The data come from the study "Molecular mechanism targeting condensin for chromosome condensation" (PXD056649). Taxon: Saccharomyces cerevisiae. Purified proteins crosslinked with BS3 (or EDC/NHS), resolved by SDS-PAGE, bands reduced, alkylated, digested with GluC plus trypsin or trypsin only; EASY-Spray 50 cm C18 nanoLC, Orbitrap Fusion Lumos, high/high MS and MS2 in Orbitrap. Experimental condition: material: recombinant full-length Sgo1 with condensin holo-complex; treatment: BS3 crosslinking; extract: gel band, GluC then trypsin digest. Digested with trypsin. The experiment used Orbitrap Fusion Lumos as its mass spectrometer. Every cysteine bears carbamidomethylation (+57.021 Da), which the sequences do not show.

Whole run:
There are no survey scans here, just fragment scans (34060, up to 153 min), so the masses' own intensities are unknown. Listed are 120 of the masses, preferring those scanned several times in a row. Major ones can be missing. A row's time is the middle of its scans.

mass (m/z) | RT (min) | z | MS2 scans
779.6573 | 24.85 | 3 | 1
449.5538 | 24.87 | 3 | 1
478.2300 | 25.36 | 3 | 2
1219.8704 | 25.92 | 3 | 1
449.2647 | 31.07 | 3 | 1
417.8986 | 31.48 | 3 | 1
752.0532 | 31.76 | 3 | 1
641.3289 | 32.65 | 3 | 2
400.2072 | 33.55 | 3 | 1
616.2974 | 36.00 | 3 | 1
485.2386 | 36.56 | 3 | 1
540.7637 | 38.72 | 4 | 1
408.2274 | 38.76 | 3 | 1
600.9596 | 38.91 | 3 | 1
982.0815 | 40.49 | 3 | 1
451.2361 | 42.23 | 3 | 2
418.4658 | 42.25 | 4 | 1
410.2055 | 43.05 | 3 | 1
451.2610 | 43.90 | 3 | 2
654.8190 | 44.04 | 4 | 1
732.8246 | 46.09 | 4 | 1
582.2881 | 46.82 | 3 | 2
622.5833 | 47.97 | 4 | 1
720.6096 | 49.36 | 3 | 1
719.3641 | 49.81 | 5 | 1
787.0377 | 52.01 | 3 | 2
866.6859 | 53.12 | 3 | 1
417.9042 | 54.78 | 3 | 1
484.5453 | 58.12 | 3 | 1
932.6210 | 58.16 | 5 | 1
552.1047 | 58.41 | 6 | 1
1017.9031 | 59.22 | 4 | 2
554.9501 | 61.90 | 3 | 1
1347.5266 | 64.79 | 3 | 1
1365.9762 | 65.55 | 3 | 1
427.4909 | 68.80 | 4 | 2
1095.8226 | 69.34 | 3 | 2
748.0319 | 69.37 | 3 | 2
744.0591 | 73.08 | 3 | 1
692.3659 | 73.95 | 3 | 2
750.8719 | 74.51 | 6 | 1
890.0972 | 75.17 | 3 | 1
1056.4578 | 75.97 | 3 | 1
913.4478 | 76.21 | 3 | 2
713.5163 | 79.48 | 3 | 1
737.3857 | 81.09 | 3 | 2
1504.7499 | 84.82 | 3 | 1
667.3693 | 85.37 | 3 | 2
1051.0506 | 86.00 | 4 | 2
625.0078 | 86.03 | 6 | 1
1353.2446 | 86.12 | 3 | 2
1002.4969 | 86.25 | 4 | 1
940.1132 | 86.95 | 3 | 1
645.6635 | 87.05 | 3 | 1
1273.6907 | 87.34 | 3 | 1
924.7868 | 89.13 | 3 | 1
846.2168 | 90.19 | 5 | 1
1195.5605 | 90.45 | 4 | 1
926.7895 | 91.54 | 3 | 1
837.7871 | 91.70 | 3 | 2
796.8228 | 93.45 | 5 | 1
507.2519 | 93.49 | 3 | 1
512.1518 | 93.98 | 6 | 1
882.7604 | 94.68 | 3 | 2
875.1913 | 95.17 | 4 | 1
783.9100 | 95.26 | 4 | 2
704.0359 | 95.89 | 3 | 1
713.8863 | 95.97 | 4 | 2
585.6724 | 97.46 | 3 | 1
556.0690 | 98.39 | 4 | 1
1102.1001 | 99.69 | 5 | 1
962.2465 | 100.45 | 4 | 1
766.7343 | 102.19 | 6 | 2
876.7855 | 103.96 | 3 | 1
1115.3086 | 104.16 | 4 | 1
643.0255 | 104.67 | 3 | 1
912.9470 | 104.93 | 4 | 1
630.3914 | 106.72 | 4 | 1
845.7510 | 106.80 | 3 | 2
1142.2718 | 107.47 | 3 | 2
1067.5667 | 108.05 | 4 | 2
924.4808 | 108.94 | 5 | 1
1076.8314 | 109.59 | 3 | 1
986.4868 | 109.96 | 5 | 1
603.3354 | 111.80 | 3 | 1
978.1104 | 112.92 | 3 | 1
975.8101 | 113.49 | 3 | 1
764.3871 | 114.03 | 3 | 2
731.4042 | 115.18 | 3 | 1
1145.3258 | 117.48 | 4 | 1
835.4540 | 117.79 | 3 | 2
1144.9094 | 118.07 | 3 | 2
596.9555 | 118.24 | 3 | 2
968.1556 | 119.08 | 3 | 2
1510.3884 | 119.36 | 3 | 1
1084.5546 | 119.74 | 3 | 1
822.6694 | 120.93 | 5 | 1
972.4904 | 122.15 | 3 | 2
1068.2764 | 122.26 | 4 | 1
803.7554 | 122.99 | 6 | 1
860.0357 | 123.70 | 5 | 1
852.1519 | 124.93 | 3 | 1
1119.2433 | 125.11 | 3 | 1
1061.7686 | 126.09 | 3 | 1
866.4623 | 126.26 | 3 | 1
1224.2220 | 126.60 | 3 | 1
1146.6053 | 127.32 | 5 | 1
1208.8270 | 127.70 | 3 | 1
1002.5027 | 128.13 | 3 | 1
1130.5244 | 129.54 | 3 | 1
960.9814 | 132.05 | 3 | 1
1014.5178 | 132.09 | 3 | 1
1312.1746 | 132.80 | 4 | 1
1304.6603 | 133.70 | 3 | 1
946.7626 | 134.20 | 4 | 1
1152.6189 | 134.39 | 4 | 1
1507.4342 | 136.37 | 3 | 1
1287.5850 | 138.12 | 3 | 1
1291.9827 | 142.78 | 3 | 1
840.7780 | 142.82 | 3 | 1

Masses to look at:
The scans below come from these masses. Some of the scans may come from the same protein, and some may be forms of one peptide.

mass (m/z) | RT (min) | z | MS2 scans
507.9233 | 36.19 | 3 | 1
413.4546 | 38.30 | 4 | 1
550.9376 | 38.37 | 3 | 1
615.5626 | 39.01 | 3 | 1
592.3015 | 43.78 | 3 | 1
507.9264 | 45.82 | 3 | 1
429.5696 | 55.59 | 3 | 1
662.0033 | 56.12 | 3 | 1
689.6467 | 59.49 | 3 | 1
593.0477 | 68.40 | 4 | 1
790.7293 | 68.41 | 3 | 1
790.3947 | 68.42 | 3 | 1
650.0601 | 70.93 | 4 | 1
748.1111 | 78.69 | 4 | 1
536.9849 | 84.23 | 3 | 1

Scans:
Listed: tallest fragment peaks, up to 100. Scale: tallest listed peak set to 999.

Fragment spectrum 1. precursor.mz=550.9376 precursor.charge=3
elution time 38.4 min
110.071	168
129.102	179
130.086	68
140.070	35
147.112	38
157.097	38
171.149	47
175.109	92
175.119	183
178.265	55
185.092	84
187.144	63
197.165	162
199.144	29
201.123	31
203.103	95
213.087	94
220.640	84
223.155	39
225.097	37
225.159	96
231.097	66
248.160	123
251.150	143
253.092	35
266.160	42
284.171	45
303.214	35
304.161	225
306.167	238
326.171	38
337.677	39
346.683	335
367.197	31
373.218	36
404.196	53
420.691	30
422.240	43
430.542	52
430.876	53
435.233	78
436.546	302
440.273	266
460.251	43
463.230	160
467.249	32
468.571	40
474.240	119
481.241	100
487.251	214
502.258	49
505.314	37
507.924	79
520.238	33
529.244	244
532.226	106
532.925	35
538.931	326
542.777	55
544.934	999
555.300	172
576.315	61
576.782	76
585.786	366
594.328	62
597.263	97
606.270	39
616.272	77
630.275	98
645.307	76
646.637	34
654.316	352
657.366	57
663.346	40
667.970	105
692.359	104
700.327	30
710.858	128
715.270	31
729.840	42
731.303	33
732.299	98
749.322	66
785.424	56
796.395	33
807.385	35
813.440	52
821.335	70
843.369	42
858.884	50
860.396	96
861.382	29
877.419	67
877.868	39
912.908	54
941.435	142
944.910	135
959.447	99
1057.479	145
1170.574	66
Annotated peaks: 175.119 y1 | 303.214 y2 | 440.273 y3 | 220.640 y3^2 | 555.300 y4 | 692.359 y5 | 346.683 y5^2 | 807.385 y6 | 404.196 y6^2 | 1057.479 y8 | 529.244 y8^2 | 1170.574 y9 | 585.786 y9^2 | 654.316 y10^2 | 436.546 y10^3 | 710.858 y11^2 | 474.240 y11^3 | 507.924 y12^3 | 231.097 b2 | 481.241 b4 | 594.328 b5 | 959.447 b8 | 606.270 b10^2 | 337.677 y5-18^2 | 520.238 y8-18^2 | 576.782 y9-18^2 | 645.307 y10-18^2 | 213.087 b2-18 | 326.171 b3-18 | 463.230 b4-18 | 576.315 b5-18 | 663.346 b6-18 | 941.435 b8-18 | 597.263 b10-18^2 | 729.840 b12-18^2 | 203.103 a2 | 544.934 precursor-18^3 | 201.123 internal LS | 223.155 internal LH-28 | 225.097 internal DH-28 | 251.150 internal LH | 253.092 internal DH | 266.160 internal HK | 110.071 imm. H
ID: ETLHLSYDHDHKR
Certainty: very strong, 99%
From: Stress response protein NST1 (NST1, P53935)

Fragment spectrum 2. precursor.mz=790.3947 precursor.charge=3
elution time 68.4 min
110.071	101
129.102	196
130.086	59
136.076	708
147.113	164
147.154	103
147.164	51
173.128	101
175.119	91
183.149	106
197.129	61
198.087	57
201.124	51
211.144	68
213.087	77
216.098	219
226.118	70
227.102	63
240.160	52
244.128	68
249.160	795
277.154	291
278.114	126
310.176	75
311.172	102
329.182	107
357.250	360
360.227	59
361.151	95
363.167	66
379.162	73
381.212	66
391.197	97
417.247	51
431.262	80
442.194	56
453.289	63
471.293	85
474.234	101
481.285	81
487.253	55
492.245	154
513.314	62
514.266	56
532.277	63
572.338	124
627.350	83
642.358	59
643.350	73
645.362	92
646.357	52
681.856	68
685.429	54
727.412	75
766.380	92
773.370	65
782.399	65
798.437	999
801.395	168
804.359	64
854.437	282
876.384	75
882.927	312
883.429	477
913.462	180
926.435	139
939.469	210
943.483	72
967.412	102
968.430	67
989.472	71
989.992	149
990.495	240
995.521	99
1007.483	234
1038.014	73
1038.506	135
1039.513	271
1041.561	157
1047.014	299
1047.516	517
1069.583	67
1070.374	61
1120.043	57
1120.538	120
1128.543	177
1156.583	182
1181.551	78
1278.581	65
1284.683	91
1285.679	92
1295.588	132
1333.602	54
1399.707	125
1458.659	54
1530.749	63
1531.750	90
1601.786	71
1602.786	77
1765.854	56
Annotated peaks: 147.113 y1 | 357.250 y3 | 471.293 y4 | 572.338 y5 | 798.437 y7 | 913.462 y8 | 1041.561 y9 | 1156.583 y10 | 1284.683 y11 | 1399.707 y12 | 1530.749 y13 | 1601.786 y14 | 801.395 y14^2 | 882.927 y15^2 | 939.469 y16^2 | 989.992 y17^2 | 1047.014 y18^2 | 1128.543 y19^2 | 277.154 b2 | 391.197 b3 | 492.245 b4 | 129.102 y1-18 | 130.086 y1-17 | 1038.014 y18-18^2 | 1038.506 y18-17^2 | 1120.043 y19-17^2 | 474.234 b4-18 | 249.160 a2 | 183.149 internal PI-28 | 198.087 internal NT-18 | 211.144 internal PI | 213.087 internal DP | 216.098 internal NT | 227.102 internal PE | 244.128 internal DK | 278.114 internal YN | 311.172 internal NTL-18 | 329.182 internal NTL | 361.151 internal YNT-18 | 379.162 internal YNT | 442.194 internal PETN | 487.253 internal DKDK | 136.076 imm. Y | 883.429 y15^2 isotope | 990.495 y17^2 isotope | 1047.516 y18^2 isotope | 1120.538 y19-17^2 isotope | 1285.679 y11 isotope | 1531.750 y13 isotope | 1602.786 y14 isotope
ID: IYNTLYAMDKDKDPETNPIK
Certainty: very strong, 99%
From: Stress response protein NST1 (NST1, P53935)

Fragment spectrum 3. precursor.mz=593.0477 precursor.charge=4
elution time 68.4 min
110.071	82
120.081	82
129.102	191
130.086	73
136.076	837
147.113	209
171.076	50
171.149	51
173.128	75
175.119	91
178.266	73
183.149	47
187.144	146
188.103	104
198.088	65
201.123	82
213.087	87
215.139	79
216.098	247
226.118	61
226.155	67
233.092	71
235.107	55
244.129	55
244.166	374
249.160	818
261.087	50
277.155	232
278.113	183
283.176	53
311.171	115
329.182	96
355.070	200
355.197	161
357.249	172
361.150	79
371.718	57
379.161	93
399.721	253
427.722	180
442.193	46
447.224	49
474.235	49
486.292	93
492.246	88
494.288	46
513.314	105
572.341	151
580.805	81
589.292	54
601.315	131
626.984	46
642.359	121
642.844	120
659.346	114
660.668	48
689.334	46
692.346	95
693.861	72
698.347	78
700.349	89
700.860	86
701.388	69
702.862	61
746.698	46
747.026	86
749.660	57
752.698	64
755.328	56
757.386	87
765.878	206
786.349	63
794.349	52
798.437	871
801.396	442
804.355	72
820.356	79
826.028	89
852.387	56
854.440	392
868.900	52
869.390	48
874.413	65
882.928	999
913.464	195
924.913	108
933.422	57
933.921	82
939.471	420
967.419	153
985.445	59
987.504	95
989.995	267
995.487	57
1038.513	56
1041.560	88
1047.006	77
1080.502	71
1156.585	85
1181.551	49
Same neutral mass as scan 2, in a different charge state and at about the same time. Shared peaks include that scan's y8, y9, y10, y14^2, y15^2, y16^2, y17^2 and y18^2.
Annotated peaks: 147.113 y1 | 357.249 y3 | 572.341 y5 | 701.388 y6 | 798.437 y7 | 399.721 y7^2 | 913.464 y8 | 1041.560 y9 | 1156.585 y10 | 642.844 y11^2 | 765.878 y13^2 | 801.396 y14^2 | 882.928 y15^2 | 939.471 y16^2 | 989.995 y17^2 | 1047.006 y18^2 | 698.347 y18^3 | 752.698 y19^3 | 277.155 b2 | 492.246 b4 | 129.102 y1-18 | 130.086 y1-17 | 874.413 y15-17^2 | 474.235 b4-18 | 249.160 a2 | 187.144 internal TL-28 | 188.103 internal NT-28 | 198.088 internal NT-18 | 213.087 internal DP | 215.139 internal TL | 216.098 internal NT | 235.107 internal YA | 244.129 internal DK | 278.113 internal YN | 311.171 internal NTL-18 | 329.182 internal NTL | 361.150 internal YNT-18 | 379.161 internal YNT | 442.193 internal PETN | 136.076 imm. Y
ID: IYNTLYAMDKDKDPETNPIK
Certainty: strong, 95%
From: Stress response protein NST1 (NST1, P53935)

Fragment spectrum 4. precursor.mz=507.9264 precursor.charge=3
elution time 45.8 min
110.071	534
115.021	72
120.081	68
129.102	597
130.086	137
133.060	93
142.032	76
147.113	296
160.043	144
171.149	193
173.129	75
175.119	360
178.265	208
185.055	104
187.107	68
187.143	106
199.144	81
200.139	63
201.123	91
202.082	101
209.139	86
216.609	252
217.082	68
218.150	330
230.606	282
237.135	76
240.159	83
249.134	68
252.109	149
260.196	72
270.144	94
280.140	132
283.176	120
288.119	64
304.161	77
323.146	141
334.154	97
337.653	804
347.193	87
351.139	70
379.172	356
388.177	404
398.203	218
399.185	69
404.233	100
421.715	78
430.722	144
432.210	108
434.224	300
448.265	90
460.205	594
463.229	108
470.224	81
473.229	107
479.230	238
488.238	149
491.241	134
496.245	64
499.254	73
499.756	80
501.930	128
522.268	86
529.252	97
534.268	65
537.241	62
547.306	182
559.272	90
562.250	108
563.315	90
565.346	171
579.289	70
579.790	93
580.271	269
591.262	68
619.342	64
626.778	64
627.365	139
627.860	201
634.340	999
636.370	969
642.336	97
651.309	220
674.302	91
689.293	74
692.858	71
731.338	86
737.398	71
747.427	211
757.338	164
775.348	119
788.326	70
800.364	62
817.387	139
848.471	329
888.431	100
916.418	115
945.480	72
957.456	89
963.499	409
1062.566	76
Annotated peaks: 147.113 y1 | 218.150 y2 | 347.193 y3 | 434.224 y4 | 547.306 y5 | 634.340 y6 | 747.427 y7 | 848.471 y8 | 963.499 y9 | 1062.566 y10 | 692.858 y13^2 | 252.109 b2 | 323.146 b3 | 460.205 b4 | 230.606 b4^2 | 559.272 b5 | 280.140 b5^2 | 674.302 b6 | 337.653 b6^2 | 775.348 b7 | 388.177 b7^2 | 888.431 b8 | 488.238 b9^2 | 129.102 y1-18 | 130.086 y1-17 | 200.139 y2-18 | 201.123 y2-17 | 945.480 y9-18 | 757.338 b7-18 | 379.172 b7-18^2 | 957.456 b9-18 | 479.230 b9-18^2 | 579.289 b11-18^2 | 432.210 a4 | 209.139 internal HV-28 | 217.082 internal DT | 237.135 internal HV | 288.119 internal SEA | 110.071 imm. H | 579.790 b11-18^2 isotope
ID: HNAHVDTISISEAK
Certainty: very strong, 99%
From: 60S ribosomal export protein NMD3 (NMD3, P38861)

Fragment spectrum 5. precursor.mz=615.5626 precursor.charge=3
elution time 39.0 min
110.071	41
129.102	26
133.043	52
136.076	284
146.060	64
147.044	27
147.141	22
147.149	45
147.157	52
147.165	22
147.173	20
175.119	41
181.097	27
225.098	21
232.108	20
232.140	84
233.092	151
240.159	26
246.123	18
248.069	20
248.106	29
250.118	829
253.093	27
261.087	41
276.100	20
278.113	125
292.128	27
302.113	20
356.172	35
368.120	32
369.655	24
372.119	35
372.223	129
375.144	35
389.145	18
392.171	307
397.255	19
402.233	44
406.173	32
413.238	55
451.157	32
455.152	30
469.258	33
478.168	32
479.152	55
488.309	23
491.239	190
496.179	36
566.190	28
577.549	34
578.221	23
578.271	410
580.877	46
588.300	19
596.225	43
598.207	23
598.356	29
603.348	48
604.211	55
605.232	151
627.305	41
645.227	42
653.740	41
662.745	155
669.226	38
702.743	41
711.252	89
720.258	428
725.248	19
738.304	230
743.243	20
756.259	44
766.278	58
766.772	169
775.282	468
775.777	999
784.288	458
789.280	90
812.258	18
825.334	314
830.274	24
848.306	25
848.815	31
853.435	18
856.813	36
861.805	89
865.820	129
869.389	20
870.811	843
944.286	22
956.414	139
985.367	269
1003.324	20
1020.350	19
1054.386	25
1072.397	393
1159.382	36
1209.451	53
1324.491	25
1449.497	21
Annotated peaks: 175.119 y1 | 232.140 y2 | 392.171 y3 | 491.239 y4 | 246.123 y4^2 | 578.271 y5 | 738.304 y6 | 369.655 y6^2 | 825.334 y7 | 985.367 y8 | 1072.397 y9 | 1209.451 y10 | 605.232 y10^2 | 1324.491 y11 | 662.745 y11^2 | 720.258 y12^2 | 784.288 y13^2 | 865.820 y14^2 | 577.549 y14^3 | 278.113 b2 | 406.173 b3 | 1020.350 b8 | 375.144 y3-17 | 1054.386 y9-18 | 596.225 y10-18^2 | 653.740 y11-18^2 | 711.252 y12-18^2 | 775.282 y13-18^2 | 775.777 y13-17^2 | 856.813 y14-18^2 | 261.087 b2-17 | 389.145 b3-17 | 756.259 b6-17 | 1003.324 b8-17 | 250.118 a2 | 225.098 internal HS | 248.069 internal SC | 253.093 internal DH | 292.128 internal YQ | 368.120 internal DDH | 455.152 internal DDHS | 496.179 internal QDDH | 110.071 imm. H | 133.043 imm. C(cam) | 136.076 imm. Y
ID: NYQDDHSCSCSVCGR
Certainty: very strong, 99%
From: Stress response protein NST1 (NST1, P53935)

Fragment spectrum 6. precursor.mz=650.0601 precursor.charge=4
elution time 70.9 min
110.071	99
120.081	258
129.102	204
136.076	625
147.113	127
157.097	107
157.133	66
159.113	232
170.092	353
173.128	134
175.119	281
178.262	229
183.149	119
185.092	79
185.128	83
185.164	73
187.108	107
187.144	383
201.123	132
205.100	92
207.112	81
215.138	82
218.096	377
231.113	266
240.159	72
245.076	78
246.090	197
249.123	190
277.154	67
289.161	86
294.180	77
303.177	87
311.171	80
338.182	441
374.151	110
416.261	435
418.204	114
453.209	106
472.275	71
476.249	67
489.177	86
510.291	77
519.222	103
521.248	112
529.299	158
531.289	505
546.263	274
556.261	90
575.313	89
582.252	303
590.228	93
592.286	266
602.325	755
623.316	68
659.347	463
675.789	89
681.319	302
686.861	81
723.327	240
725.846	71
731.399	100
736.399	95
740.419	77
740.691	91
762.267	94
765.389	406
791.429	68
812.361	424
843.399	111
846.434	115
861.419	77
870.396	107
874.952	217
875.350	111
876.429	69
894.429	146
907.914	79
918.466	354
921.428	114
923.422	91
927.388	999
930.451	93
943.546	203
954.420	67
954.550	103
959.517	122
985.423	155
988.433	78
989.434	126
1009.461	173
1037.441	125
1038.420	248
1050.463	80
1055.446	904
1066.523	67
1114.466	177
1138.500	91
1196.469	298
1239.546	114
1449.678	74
Annotated peaks: 175.119 y1 | 303.177 y2 | 416.261 y3 | 531.289 y4 | 602.325 y5 | 765.389 y6 | 894.429 y7 | 1009.461 y8 | 1138.500 y9 | 1239.546 y10 | 1449.678 y12 | 861.419 y15^2 | 740.691 y19^3 | 921.428 y16-17^2 | 843.399 b15-18^2 | 907.914 b16-18^2 | 249.123 a2 | 338.182 internal LHS | 556.261 internal PLTED | 110.071 imm. H | 120.081 imm. F | 136.076 imm. Y
ID: EFTTM(ox)LHSGKPLTEDEYADLQR
Certainty: very strong, 99%
From: Stress response protein NST1 (NST1, P53935)

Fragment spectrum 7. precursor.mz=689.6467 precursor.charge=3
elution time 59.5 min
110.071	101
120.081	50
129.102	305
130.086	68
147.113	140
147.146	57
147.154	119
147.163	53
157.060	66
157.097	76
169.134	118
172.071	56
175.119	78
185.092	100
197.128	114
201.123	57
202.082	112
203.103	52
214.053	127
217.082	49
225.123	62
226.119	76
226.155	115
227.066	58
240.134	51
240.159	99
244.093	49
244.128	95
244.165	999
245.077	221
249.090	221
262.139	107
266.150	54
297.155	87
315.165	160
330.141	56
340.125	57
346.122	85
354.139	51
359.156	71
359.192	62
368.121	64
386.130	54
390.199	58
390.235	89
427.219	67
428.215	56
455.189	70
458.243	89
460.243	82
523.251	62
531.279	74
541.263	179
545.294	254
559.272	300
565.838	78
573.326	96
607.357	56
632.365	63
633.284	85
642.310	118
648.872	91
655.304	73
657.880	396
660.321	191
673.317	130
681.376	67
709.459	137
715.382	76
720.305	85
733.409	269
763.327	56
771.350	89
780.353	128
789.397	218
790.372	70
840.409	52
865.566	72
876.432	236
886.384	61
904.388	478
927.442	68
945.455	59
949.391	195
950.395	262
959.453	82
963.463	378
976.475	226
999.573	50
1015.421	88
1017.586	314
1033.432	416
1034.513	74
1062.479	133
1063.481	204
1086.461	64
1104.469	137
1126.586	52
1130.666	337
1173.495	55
Annotated peaks: 147.113 y1 | 244.165 y2 | 359.192 y3 | 460.243 y4 | 573.326 y5 | 789.397 y7 | 876.432 y8 | 963.463 y9 | 244.128 b2 | 359.156 b3 | 559.272 b5 | 660.321 b6 | 904.388 b8 | 1033.432 b9 | 1104.469 b10 | 129.102 y1-18 | 130.086 y1-17 | 226.155 y2-18 | 945.455 y9-18 | 226.119 b2-18 | 541.263 b5-18 | 642.310 b6-18 | 771.350 b7-18 | 886.384 b8-18 | 1015.421 b9-18 | 1086.461 b10-18 | 1173.495 b11-18 | 531.279 a5 | 346.122 internal TED | 427.219 internal LTDP
ID: KDDSITEDEASSTDLTDPK
Certainty: very strong, 99%
From: Stress response protein NST1 (NST1, P53935)

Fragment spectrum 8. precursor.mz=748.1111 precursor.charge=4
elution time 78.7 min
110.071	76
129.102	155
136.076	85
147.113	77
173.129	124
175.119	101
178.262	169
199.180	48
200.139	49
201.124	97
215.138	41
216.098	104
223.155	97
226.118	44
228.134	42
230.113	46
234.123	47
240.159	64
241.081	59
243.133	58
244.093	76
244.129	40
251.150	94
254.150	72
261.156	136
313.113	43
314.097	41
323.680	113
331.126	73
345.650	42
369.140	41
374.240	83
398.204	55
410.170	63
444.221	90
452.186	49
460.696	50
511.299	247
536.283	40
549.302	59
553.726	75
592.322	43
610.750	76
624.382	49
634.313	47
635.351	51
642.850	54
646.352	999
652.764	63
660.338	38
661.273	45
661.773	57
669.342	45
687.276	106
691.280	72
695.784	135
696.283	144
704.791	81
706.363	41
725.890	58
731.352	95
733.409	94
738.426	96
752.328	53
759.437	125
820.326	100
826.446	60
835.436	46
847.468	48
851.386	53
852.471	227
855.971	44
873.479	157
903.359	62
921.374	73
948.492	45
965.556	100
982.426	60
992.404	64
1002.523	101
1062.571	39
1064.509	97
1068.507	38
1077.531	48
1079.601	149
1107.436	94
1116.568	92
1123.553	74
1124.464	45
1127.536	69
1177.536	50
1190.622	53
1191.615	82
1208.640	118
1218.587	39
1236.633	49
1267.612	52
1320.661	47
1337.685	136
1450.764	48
Annotated peaks: 147.113 y1 | 261.156 y2 | 374.240 y3 | 511.299 y4 | 624.382 y5 | 738.426 y6 | 852.471 y7 | 965.556 y8 | 1079.601 y9 | 1208.640 y10 | 1337.685 y11 | 669.342 y11^2 | 1450.764 y12 | 725.890 y12^2 | 1124.464 b10 | 129.102 y1-18 | 244.129 y2-17 | 835.436 y7-17 | 1062.571 y9-17 | 1190.622 y10-18 | 1191.615 y10-17 | 1320.661 y11-17 | 660.338 y11-18^2 | 241.081 b2-17 | 369.140 b3-17 | 691.280 b6-17 | 345.650 b6-18^2 | 820.326 b7-17 | 410.170 b7-18^2 | 921.374 b8-17 | 460.696 b8-18^2 | 992.404 b9-17 | 1107.436 b10-17 | 553.726 b10-18^2 | 610.750 b11-18^2 | 661.273 b12-18^2 | 661.773 b12-17^2 | 704.791 b13-18^2 | 230.113 a2 | 313.113 internal DNT-18 | 331.126 internal DNT | 452.186 internal AHNE | 110.071 imm. H
ID: QEQAHNETADNTSLLEENLNNIHINK
Certainty: very strong, 99%
From: Stress response protein NST1 (NST1, P53935)

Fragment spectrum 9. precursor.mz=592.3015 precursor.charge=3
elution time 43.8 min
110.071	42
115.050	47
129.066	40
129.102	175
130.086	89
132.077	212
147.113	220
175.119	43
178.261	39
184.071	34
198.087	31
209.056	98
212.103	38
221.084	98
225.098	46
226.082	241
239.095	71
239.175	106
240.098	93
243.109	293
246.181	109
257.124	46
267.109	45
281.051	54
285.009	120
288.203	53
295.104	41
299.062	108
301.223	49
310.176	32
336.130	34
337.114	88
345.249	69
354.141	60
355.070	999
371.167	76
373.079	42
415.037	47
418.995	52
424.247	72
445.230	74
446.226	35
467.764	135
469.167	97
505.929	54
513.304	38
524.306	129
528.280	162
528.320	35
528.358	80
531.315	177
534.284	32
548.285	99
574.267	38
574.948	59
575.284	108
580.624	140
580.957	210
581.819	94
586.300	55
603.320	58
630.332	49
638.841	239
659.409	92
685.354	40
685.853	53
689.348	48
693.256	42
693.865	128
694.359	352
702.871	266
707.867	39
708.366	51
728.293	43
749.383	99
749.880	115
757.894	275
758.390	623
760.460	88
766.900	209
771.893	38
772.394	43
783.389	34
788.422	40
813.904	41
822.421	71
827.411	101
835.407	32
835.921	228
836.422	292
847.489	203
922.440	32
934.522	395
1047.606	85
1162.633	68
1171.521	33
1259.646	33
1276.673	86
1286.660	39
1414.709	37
Annotated peaks: 147.113 y1 | 246.181 y2 | 345.249 y3 | 531.315 y5 | 659.409 y6 | 760.460 y7 | 847.489 y8 | 424.247 y8^2 | 934.522 y9 | 467.764 y9^2 | 1047.606 y10 | 524.306 y10^2 | 1162.633 y11 | 581.819 y11^2 | 1276.673 y12 | 638.841 y12^2 | 702.871 y13^2 | 766.900 y14^2 | 243.109 b2 | 371.167 b3 | 728.293 b6 | 129.102 y1-18 | 130.086 y1-17 | 513.304 y5-18 | 1259.646 y12-17 | 630.332 y12-17^2 | 693.865 y13-18^2 | 694.359 y13-17^2 | 757.894 y14-18^2 | 758.390 y14-17^2 | 822.421 y15-17^2 | 225.098 b2-18 | 226.082 b2-17 | 354.141 b3-17 | 586.300 precursor-18^3 | 257.124 internal QQ
ID: NQQQNDLSSTKGEVVK
Certainty: very strong, 99%
From: Stress response protein NST1 (NST1, P53935)

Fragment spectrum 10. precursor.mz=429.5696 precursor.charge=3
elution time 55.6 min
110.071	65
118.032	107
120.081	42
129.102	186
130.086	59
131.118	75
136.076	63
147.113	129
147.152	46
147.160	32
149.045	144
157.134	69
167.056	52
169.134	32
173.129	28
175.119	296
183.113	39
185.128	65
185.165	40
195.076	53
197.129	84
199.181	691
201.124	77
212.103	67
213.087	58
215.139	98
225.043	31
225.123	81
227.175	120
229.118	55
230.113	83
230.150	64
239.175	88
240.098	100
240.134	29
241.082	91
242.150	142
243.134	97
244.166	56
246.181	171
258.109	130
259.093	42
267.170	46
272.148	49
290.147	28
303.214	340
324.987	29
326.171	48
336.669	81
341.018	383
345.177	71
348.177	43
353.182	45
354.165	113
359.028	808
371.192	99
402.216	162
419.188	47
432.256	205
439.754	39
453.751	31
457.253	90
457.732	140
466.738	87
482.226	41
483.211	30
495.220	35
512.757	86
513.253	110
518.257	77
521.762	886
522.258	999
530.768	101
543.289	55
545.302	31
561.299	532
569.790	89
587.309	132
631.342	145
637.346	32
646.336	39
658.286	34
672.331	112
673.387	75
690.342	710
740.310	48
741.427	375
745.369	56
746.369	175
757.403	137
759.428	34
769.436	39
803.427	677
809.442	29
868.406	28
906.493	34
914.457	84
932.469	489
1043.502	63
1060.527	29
Annotated peaks: 175.119 y1 | 303.214 y2 | 432.256 y3 | 561.299 y4 | 690.342 y5 | 803.427 y6 | 402.216 y6^2 | 932.469 y7 | 466.738 y7^2 | 1060.527 y8 | 530.768 y8^2 | 587.309 y9^2 | 227.175 b2 | 543.289 y4-18 | 272.148 y4-18^2 | 672.331 y5-18 | 336.669 y5-18^2 | 914.457 y7-18 | 457.732 y7-18^2 | 1043.502 y8-17 | 521.762 y8-18^2 | 522.258 y8-17^2 | 199.181 a2 | 215.139 internal EL-28 | 225.123 internal EL-18 | 230.113 internal QE-28 | 240.098 internal QE-18 | 241.082 internal EE-18 | 242.150 internal LQ | 243.134 internal EL | 258.109 internal QE | 259.093 internal EE | 353.182 internal LQE-18 | 371.192 internal LQE
ID: LLQELEEEKR
Certainty: very strong, 99%
From: Stress response protein NST1 (NST1, P53935)

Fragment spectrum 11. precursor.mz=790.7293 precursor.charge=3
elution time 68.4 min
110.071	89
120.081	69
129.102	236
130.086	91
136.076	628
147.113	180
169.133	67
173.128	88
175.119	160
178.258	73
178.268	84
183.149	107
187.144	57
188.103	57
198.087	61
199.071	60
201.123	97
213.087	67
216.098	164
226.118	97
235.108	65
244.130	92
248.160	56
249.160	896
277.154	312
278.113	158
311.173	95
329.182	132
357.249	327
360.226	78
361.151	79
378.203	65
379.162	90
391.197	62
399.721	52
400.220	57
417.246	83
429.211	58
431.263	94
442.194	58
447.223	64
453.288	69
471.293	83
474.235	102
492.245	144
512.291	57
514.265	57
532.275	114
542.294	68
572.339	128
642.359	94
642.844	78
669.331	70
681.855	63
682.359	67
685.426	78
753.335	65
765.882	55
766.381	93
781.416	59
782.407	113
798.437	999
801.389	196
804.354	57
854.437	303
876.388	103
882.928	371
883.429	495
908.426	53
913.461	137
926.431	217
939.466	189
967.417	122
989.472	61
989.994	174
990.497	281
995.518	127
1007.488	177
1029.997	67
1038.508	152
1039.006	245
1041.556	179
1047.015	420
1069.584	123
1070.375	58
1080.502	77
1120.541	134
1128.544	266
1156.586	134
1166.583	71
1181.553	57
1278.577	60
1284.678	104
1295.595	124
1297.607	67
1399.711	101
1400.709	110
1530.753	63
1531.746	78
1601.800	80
Annotated peaks: 147.113 y1 | 357.249 y3 | 471.293 y4 | 572.339 y5 | 798.437 y7 | 399.721 y7^2 | 913.461 y8 | 1041.556 y9 | 1156.586 y10 | 1284.678 y11 | 642.844 y11^2 | 1399.711 y12 | 1530.753 y13 | 765.882 y13^2 | 801.389 y14^2 | 882.928 y15^2 | 939.466 y16^2 | 989.994 y17^2 | 1047.015 y18^2 | 1128.544 y19^2 | 277.154 b2 | 391.197 b3 | 492.245 b4 | 129.102 y1-18 | 130.086 y1-17 | 781.416 y7-17 | 1038.508 y18-17^2 | 474.235 b4-18 | 249.160 a2 | 188.103 internal NT-28 | 198.087 internal NT-18 | 213.087 internal DP | 216.098 internal NT | 235.108 internal YA | 244.130 internal DK | 278.113 internal YN | 311.173 internal NTL-18 | 329.182 internal NTL | 361.151 internal YNT-18 | 378.203 internal TLY | 379.162 internal YNT | 442.194 internal PETN | 136.076 imm. Y | 400.220 y7^2 isotope | 766.381 y13^2 isotope | 883.429 y15^2 isotope | 990.497 y17^2 isotope | 1039.006 y18-17^2 isotope | 1400.709 y12 isotope | 1531.746 y13 isotope
ID: IYNTLYAMDKDKDPETNPIK picked at isotope +1
Certainty: very strong, 99%
From: Stress response protein NST1 (NST1, P53935)

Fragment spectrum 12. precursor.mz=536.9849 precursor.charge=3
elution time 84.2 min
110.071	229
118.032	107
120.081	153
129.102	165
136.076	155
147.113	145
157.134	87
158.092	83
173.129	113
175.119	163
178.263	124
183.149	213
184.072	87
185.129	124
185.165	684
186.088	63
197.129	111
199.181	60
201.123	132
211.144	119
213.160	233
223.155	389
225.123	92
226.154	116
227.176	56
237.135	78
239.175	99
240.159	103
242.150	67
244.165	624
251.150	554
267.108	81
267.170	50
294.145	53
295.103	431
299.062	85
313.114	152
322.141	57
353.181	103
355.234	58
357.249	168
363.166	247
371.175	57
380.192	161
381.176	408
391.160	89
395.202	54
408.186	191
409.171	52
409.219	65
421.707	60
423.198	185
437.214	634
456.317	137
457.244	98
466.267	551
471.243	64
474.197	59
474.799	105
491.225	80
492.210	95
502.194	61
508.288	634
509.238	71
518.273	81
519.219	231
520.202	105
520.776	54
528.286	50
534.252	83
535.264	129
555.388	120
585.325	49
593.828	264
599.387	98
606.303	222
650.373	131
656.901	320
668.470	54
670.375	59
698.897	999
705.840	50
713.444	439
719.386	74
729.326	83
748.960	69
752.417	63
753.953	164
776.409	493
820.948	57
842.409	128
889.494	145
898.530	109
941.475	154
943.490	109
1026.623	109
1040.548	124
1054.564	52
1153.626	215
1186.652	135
Annotated peaks: 147.113 y1 | 244.165 y2 | 357.249 y3 | 456.317 y4 | 555.388 y5 | 668.470 y6 | 898.530 y8 | 1026.623 y9 | 1186.652 y10 | 593.828 y10^2 | 650.373 y11^2 | 698.897 y12^2 | 466.267 y12^3 | 213.160 b2 | 941.475 b8 | 471.243 b8^2 | 1054.564 b9 | 1153.626 b10 | 129.102 y1-18 | 226.154 y2-18 | 185.165 a2 | 371.175 internal PIC | 729.326 internal PICKDD
ID: IVPICKDDLVVLPK
Certainty: very strong, 99%
From: 60S ribosomal export protein NMD3 (NMD3, P38861)

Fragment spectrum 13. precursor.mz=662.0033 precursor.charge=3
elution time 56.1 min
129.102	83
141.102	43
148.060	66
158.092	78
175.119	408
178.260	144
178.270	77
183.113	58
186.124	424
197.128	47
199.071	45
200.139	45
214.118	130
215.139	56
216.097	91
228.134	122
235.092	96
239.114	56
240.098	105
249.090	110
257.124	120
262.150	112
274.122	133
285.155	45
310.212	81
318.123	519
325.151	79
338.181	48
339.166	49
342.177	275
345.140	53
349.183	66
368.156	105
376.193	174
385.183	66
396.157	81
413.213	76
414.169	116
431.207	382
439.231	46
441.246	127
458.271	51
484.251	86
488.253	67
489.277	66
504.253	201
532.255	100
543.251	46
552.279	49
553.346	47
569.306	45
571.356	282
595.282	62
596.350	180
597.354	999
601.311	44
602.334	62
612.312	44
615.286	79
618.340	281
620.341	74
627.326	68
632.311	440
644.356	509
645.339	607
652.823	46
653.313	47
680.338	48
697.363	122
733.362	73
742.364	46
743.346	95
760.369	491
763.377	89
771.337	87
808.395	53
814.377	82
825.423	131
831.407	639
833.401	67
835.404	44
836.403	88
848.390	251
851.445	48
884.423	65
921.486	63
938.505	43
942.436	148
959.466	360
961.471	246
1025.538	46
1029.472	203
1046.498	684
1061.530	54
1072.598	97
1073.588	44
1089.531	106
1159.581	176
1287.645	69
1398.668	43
Annotated peaks: 175.119 y1 | 262.150 y2 | 376.193 y3 | 504.253 y4 | 632.311 y5 | 760.369 y6 | 831.407 y7 | 959.466 y8 | 1046.498 y9 | 1159.581 y10 | 1287.645 y11 | 214.118 b2 | 342.177 b3 | 441.246 b4 | 569.306 b5 | 697.363 b6 | 825.423 b7 | 938.505 b8 | 1025.538 b9 | 158.092 y1-17 | 615.286 y5-17 | 742.364 y6-18 | 743.346 y6-17 | 814.377 y7-17 | 942.436 y8-17 | 1029.472 y9-17 | 1398.668 y12-17 | 763.377 y13-18^2 | 325.151 b3-17 | 552.279 b5-17 | 680.338 b6-17 | 808.395 b7-17 | 921.486 b8-17 | 186.124 a2 | 200.139 internal VQ-28 | 216.097 internal SQ | 228.134 internal VQ | 257.124 internal QQ | 385.183 internal QQQ | 484.251 internal QVQQ
ID: NVQVQQQLSQAQQQNSR
Certainty: very strong, 99%
From: Serine/threonine-protein kinase CBK1 (CBK1, P53894)

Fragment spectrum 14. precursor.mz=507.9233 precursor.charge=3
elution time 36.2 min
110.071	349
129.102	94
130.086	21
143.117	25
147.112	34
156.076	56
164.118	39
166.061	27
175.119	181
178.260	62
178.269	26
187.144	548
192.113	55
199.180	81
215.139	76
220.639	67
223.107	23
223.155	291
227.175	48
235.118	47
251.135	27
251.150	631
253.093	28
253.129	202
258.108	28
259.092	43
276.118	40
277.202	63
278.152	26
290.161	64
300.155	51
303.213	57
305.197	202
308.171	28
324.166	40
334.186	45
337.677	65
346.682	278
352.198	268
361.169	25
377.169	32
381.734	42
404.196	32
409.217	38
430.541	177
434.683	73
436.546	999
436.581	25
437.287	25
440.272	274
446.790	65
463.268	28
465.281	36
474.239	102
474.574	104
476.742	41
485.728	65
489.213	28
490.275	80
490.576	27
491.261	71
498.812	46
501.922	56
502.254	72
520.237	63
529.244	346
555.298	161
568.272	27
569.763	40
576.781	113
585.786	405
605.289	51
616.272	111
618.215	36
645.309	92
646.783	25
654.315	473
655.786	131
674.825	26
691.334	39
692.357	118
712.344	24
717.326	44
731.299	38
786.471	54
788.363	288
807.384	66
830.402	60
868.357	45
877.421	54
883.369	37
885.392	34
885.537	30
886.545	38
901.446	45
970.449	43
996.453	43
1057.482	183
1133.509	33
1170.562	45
Compared with scan 1, this peptide measures about 129.04 Da lighter. Recurring here: that scan's y6^2, y8, y8^2, y9, y9^2, y10^2, y10^3 and y11^3. Shifted by that mass: scan 1's b4 to 352.198 (b3 here), b5 to 465.281 (b4 here), b8 to 830.402 (b7 here).
Annotated peaks: 175.119 y1 | 303.213 y2 | 440.272 y3 | 220.639 y3^2 | 555.298 y4 | 278.152 y4^2 | 692.357 y5 | 346.682 y5^2 | 807.384 y6 | 404.196 y6^2 | 970.449 y7 | 485.728 y7^2 | 1057.482 y8 | 529.244 y8^2 | 1170.562 y9 | 585.786 y9^2 | 654.315 y10^2 | 436.546 y10^3 | 474.239 y11^3 | 215.139 b2 | 352.198 b3 | 465.281 b4 | 830.402 b7 | 337.677 y5-18^2 | 520.237 y8-18^2 | 576.781 y9-18^2 | 645.309 y10-18^2 | 334.186 b3-18 | 187.144 a2 | 437.287 a4 | 501.922 precursor-18^3 | 223.155 internal LH-28 | 251.150 internal LH | 253.093 internal DH | 110.071 imm. H | 474.574 y11^3 isotope | 502.254 precursor-18^3 isotope
ID: TLHLSYDHDHKR
Certainty: very strong, 99%
From: Stress response protein NST1 (NST1, P53935)

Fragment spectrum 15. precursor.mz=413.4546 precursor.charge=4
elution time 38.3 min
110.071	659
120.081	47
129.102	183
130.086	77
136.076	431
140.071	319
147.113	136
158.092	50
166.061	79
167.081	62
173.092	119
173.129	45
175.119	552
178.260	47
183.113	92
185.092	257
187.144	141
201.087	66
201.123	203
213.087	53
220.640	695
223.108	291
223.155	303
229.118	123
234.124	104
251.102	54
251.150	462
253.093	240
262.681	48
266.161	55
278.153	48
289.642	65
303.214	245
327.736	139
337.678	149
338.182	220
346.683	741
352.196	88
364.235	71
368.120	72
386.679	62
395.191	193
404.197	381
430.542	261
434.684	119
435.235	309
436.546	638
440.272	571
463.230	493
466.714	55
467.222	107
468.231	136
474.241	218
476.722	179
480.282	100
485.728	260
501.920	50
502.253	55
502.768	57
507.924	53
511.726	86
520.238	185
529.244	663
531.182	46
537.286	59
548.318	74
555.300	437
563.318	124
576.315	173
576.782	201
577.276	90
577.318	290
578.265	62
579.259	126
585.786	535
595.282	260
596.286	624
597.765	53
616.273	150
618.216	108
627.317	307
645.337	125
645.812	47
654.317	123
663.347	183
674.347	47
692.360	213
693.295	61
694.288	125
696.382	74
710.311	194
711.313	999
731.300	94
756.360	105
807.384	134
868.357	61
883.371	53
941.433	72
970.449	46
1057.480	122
The same neutral mass as scan 1, at another charge and at about the same time. The peaks in common include that scan's y6^2, y8, y8^2, y9^2, y10^2, y10^3, y11^3 and y12^3.
Annotated peaks: 175.119 y1 | 303.214 y2 | 440.272 y3 | 220.640 y3^2 | 555.300 y4 | 278.153 y4^2 | 692.360 y5 | 346.683 y5^2 | 807.384 y6 | 404.197 y6^2 | 970.449 y7 | 485.728 y7^2 | 1057.480 y8 | 529.244 y8^2 | 585.786 y9^2 | 654.317 y10^2 | 436.546 y10^3 | 474.241 y11^3 | 507.924 y12^3 | 158.092 y1-17 | 537.286 y4-18 | 674.347 y5-18 | 337.678 y5-18^2 | 395.191 y6-18^2 | 476.722 y7-18^2 | 520.238 y8-18^2 | 576.782 y9-18^2 | 577.276 y9-17^2 | 213.087 b2-18 | 463.230 b4-18 | 576.315 b5-18 | 663.347 b6-18 | 941.433 b8-18 | 173.129 internal LS-28 | 183.113 internal LS-18 | 201.123 internal LS | 223.108 internal SY-28 | 223.155 internal LH-28 | 251.102 internal SY | 251.150 internal LH | 253.093 internal DH | 266.161 internal HK | 338.182 internal HLS | 352.196 internal TLH | 364.235 internal LHL | 368.120 internal DHD | 531.182 internal YDHD | 110.071 imm. H | 136.076 imm. Y
ID: ETLHLSYDHDHKR
Certainty: very strong, 99%
From: Stress response protein NST1 (NST1, P53935)

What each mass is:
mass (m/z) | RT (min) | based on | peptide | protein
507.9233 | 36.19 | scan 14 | TLHLSYDHDHKR | NST1
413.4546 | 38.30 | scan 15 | ETLHLSYDHDHKR | NST1
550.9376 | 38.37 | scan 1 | ETLHLSYDHDHKR | NST1
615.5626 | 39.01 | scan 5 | NYQDDHSCSCSVCGR | NST1
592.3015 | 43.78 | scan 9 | NQQQNDLSSTKGEVVK | NST1
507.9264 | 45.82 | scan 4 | HNAHVDTISISEAK | NMD3
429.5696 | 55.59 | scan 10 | LLQELEEEKR | NST1
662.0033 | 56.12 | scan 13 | NVQVQQQLSQAQQQNSR | CBK1
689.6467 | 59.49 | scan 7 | KDDSITEDEASSTDLTDPK | NST1
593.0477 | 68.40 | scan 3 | IYNTLYAMDKDKDPETNPIK | NST1
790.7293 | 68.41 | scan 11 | IYNTLYAMDKDKDPETNPIK picked at isotope +1 | NST1
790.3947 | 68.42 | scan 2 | IYNTLYAMDKDKDPETNPIK | NST1
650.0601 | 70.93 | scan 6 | EFTTM(ox)LHSGKPLTEDEYADLQR | NST1
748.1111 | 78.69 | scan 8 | QEQAHNETADNTSLLEENLNNIHINK | NST1
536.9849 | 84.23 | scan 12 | IVPICKDDLVVLPK | NMD3

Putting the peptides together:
- Scans 1, 2, 3, 5, 6, 7, 8, 9, 10, 11, 14 and 15: 9 peptides of Stress response protein NST1 (NST1, P53935). These scans cover residues 128-142, 154-173, 187-202, 228-253, 335-375, 503-515 and 627-636 of its 1240 residues.
- Scans 4 and 12: 2 peptides of 60S ribosomal export protein NMD3 (NMD3, P38861). These scans cover residues 181-194 and 248-261 of its 518 residues.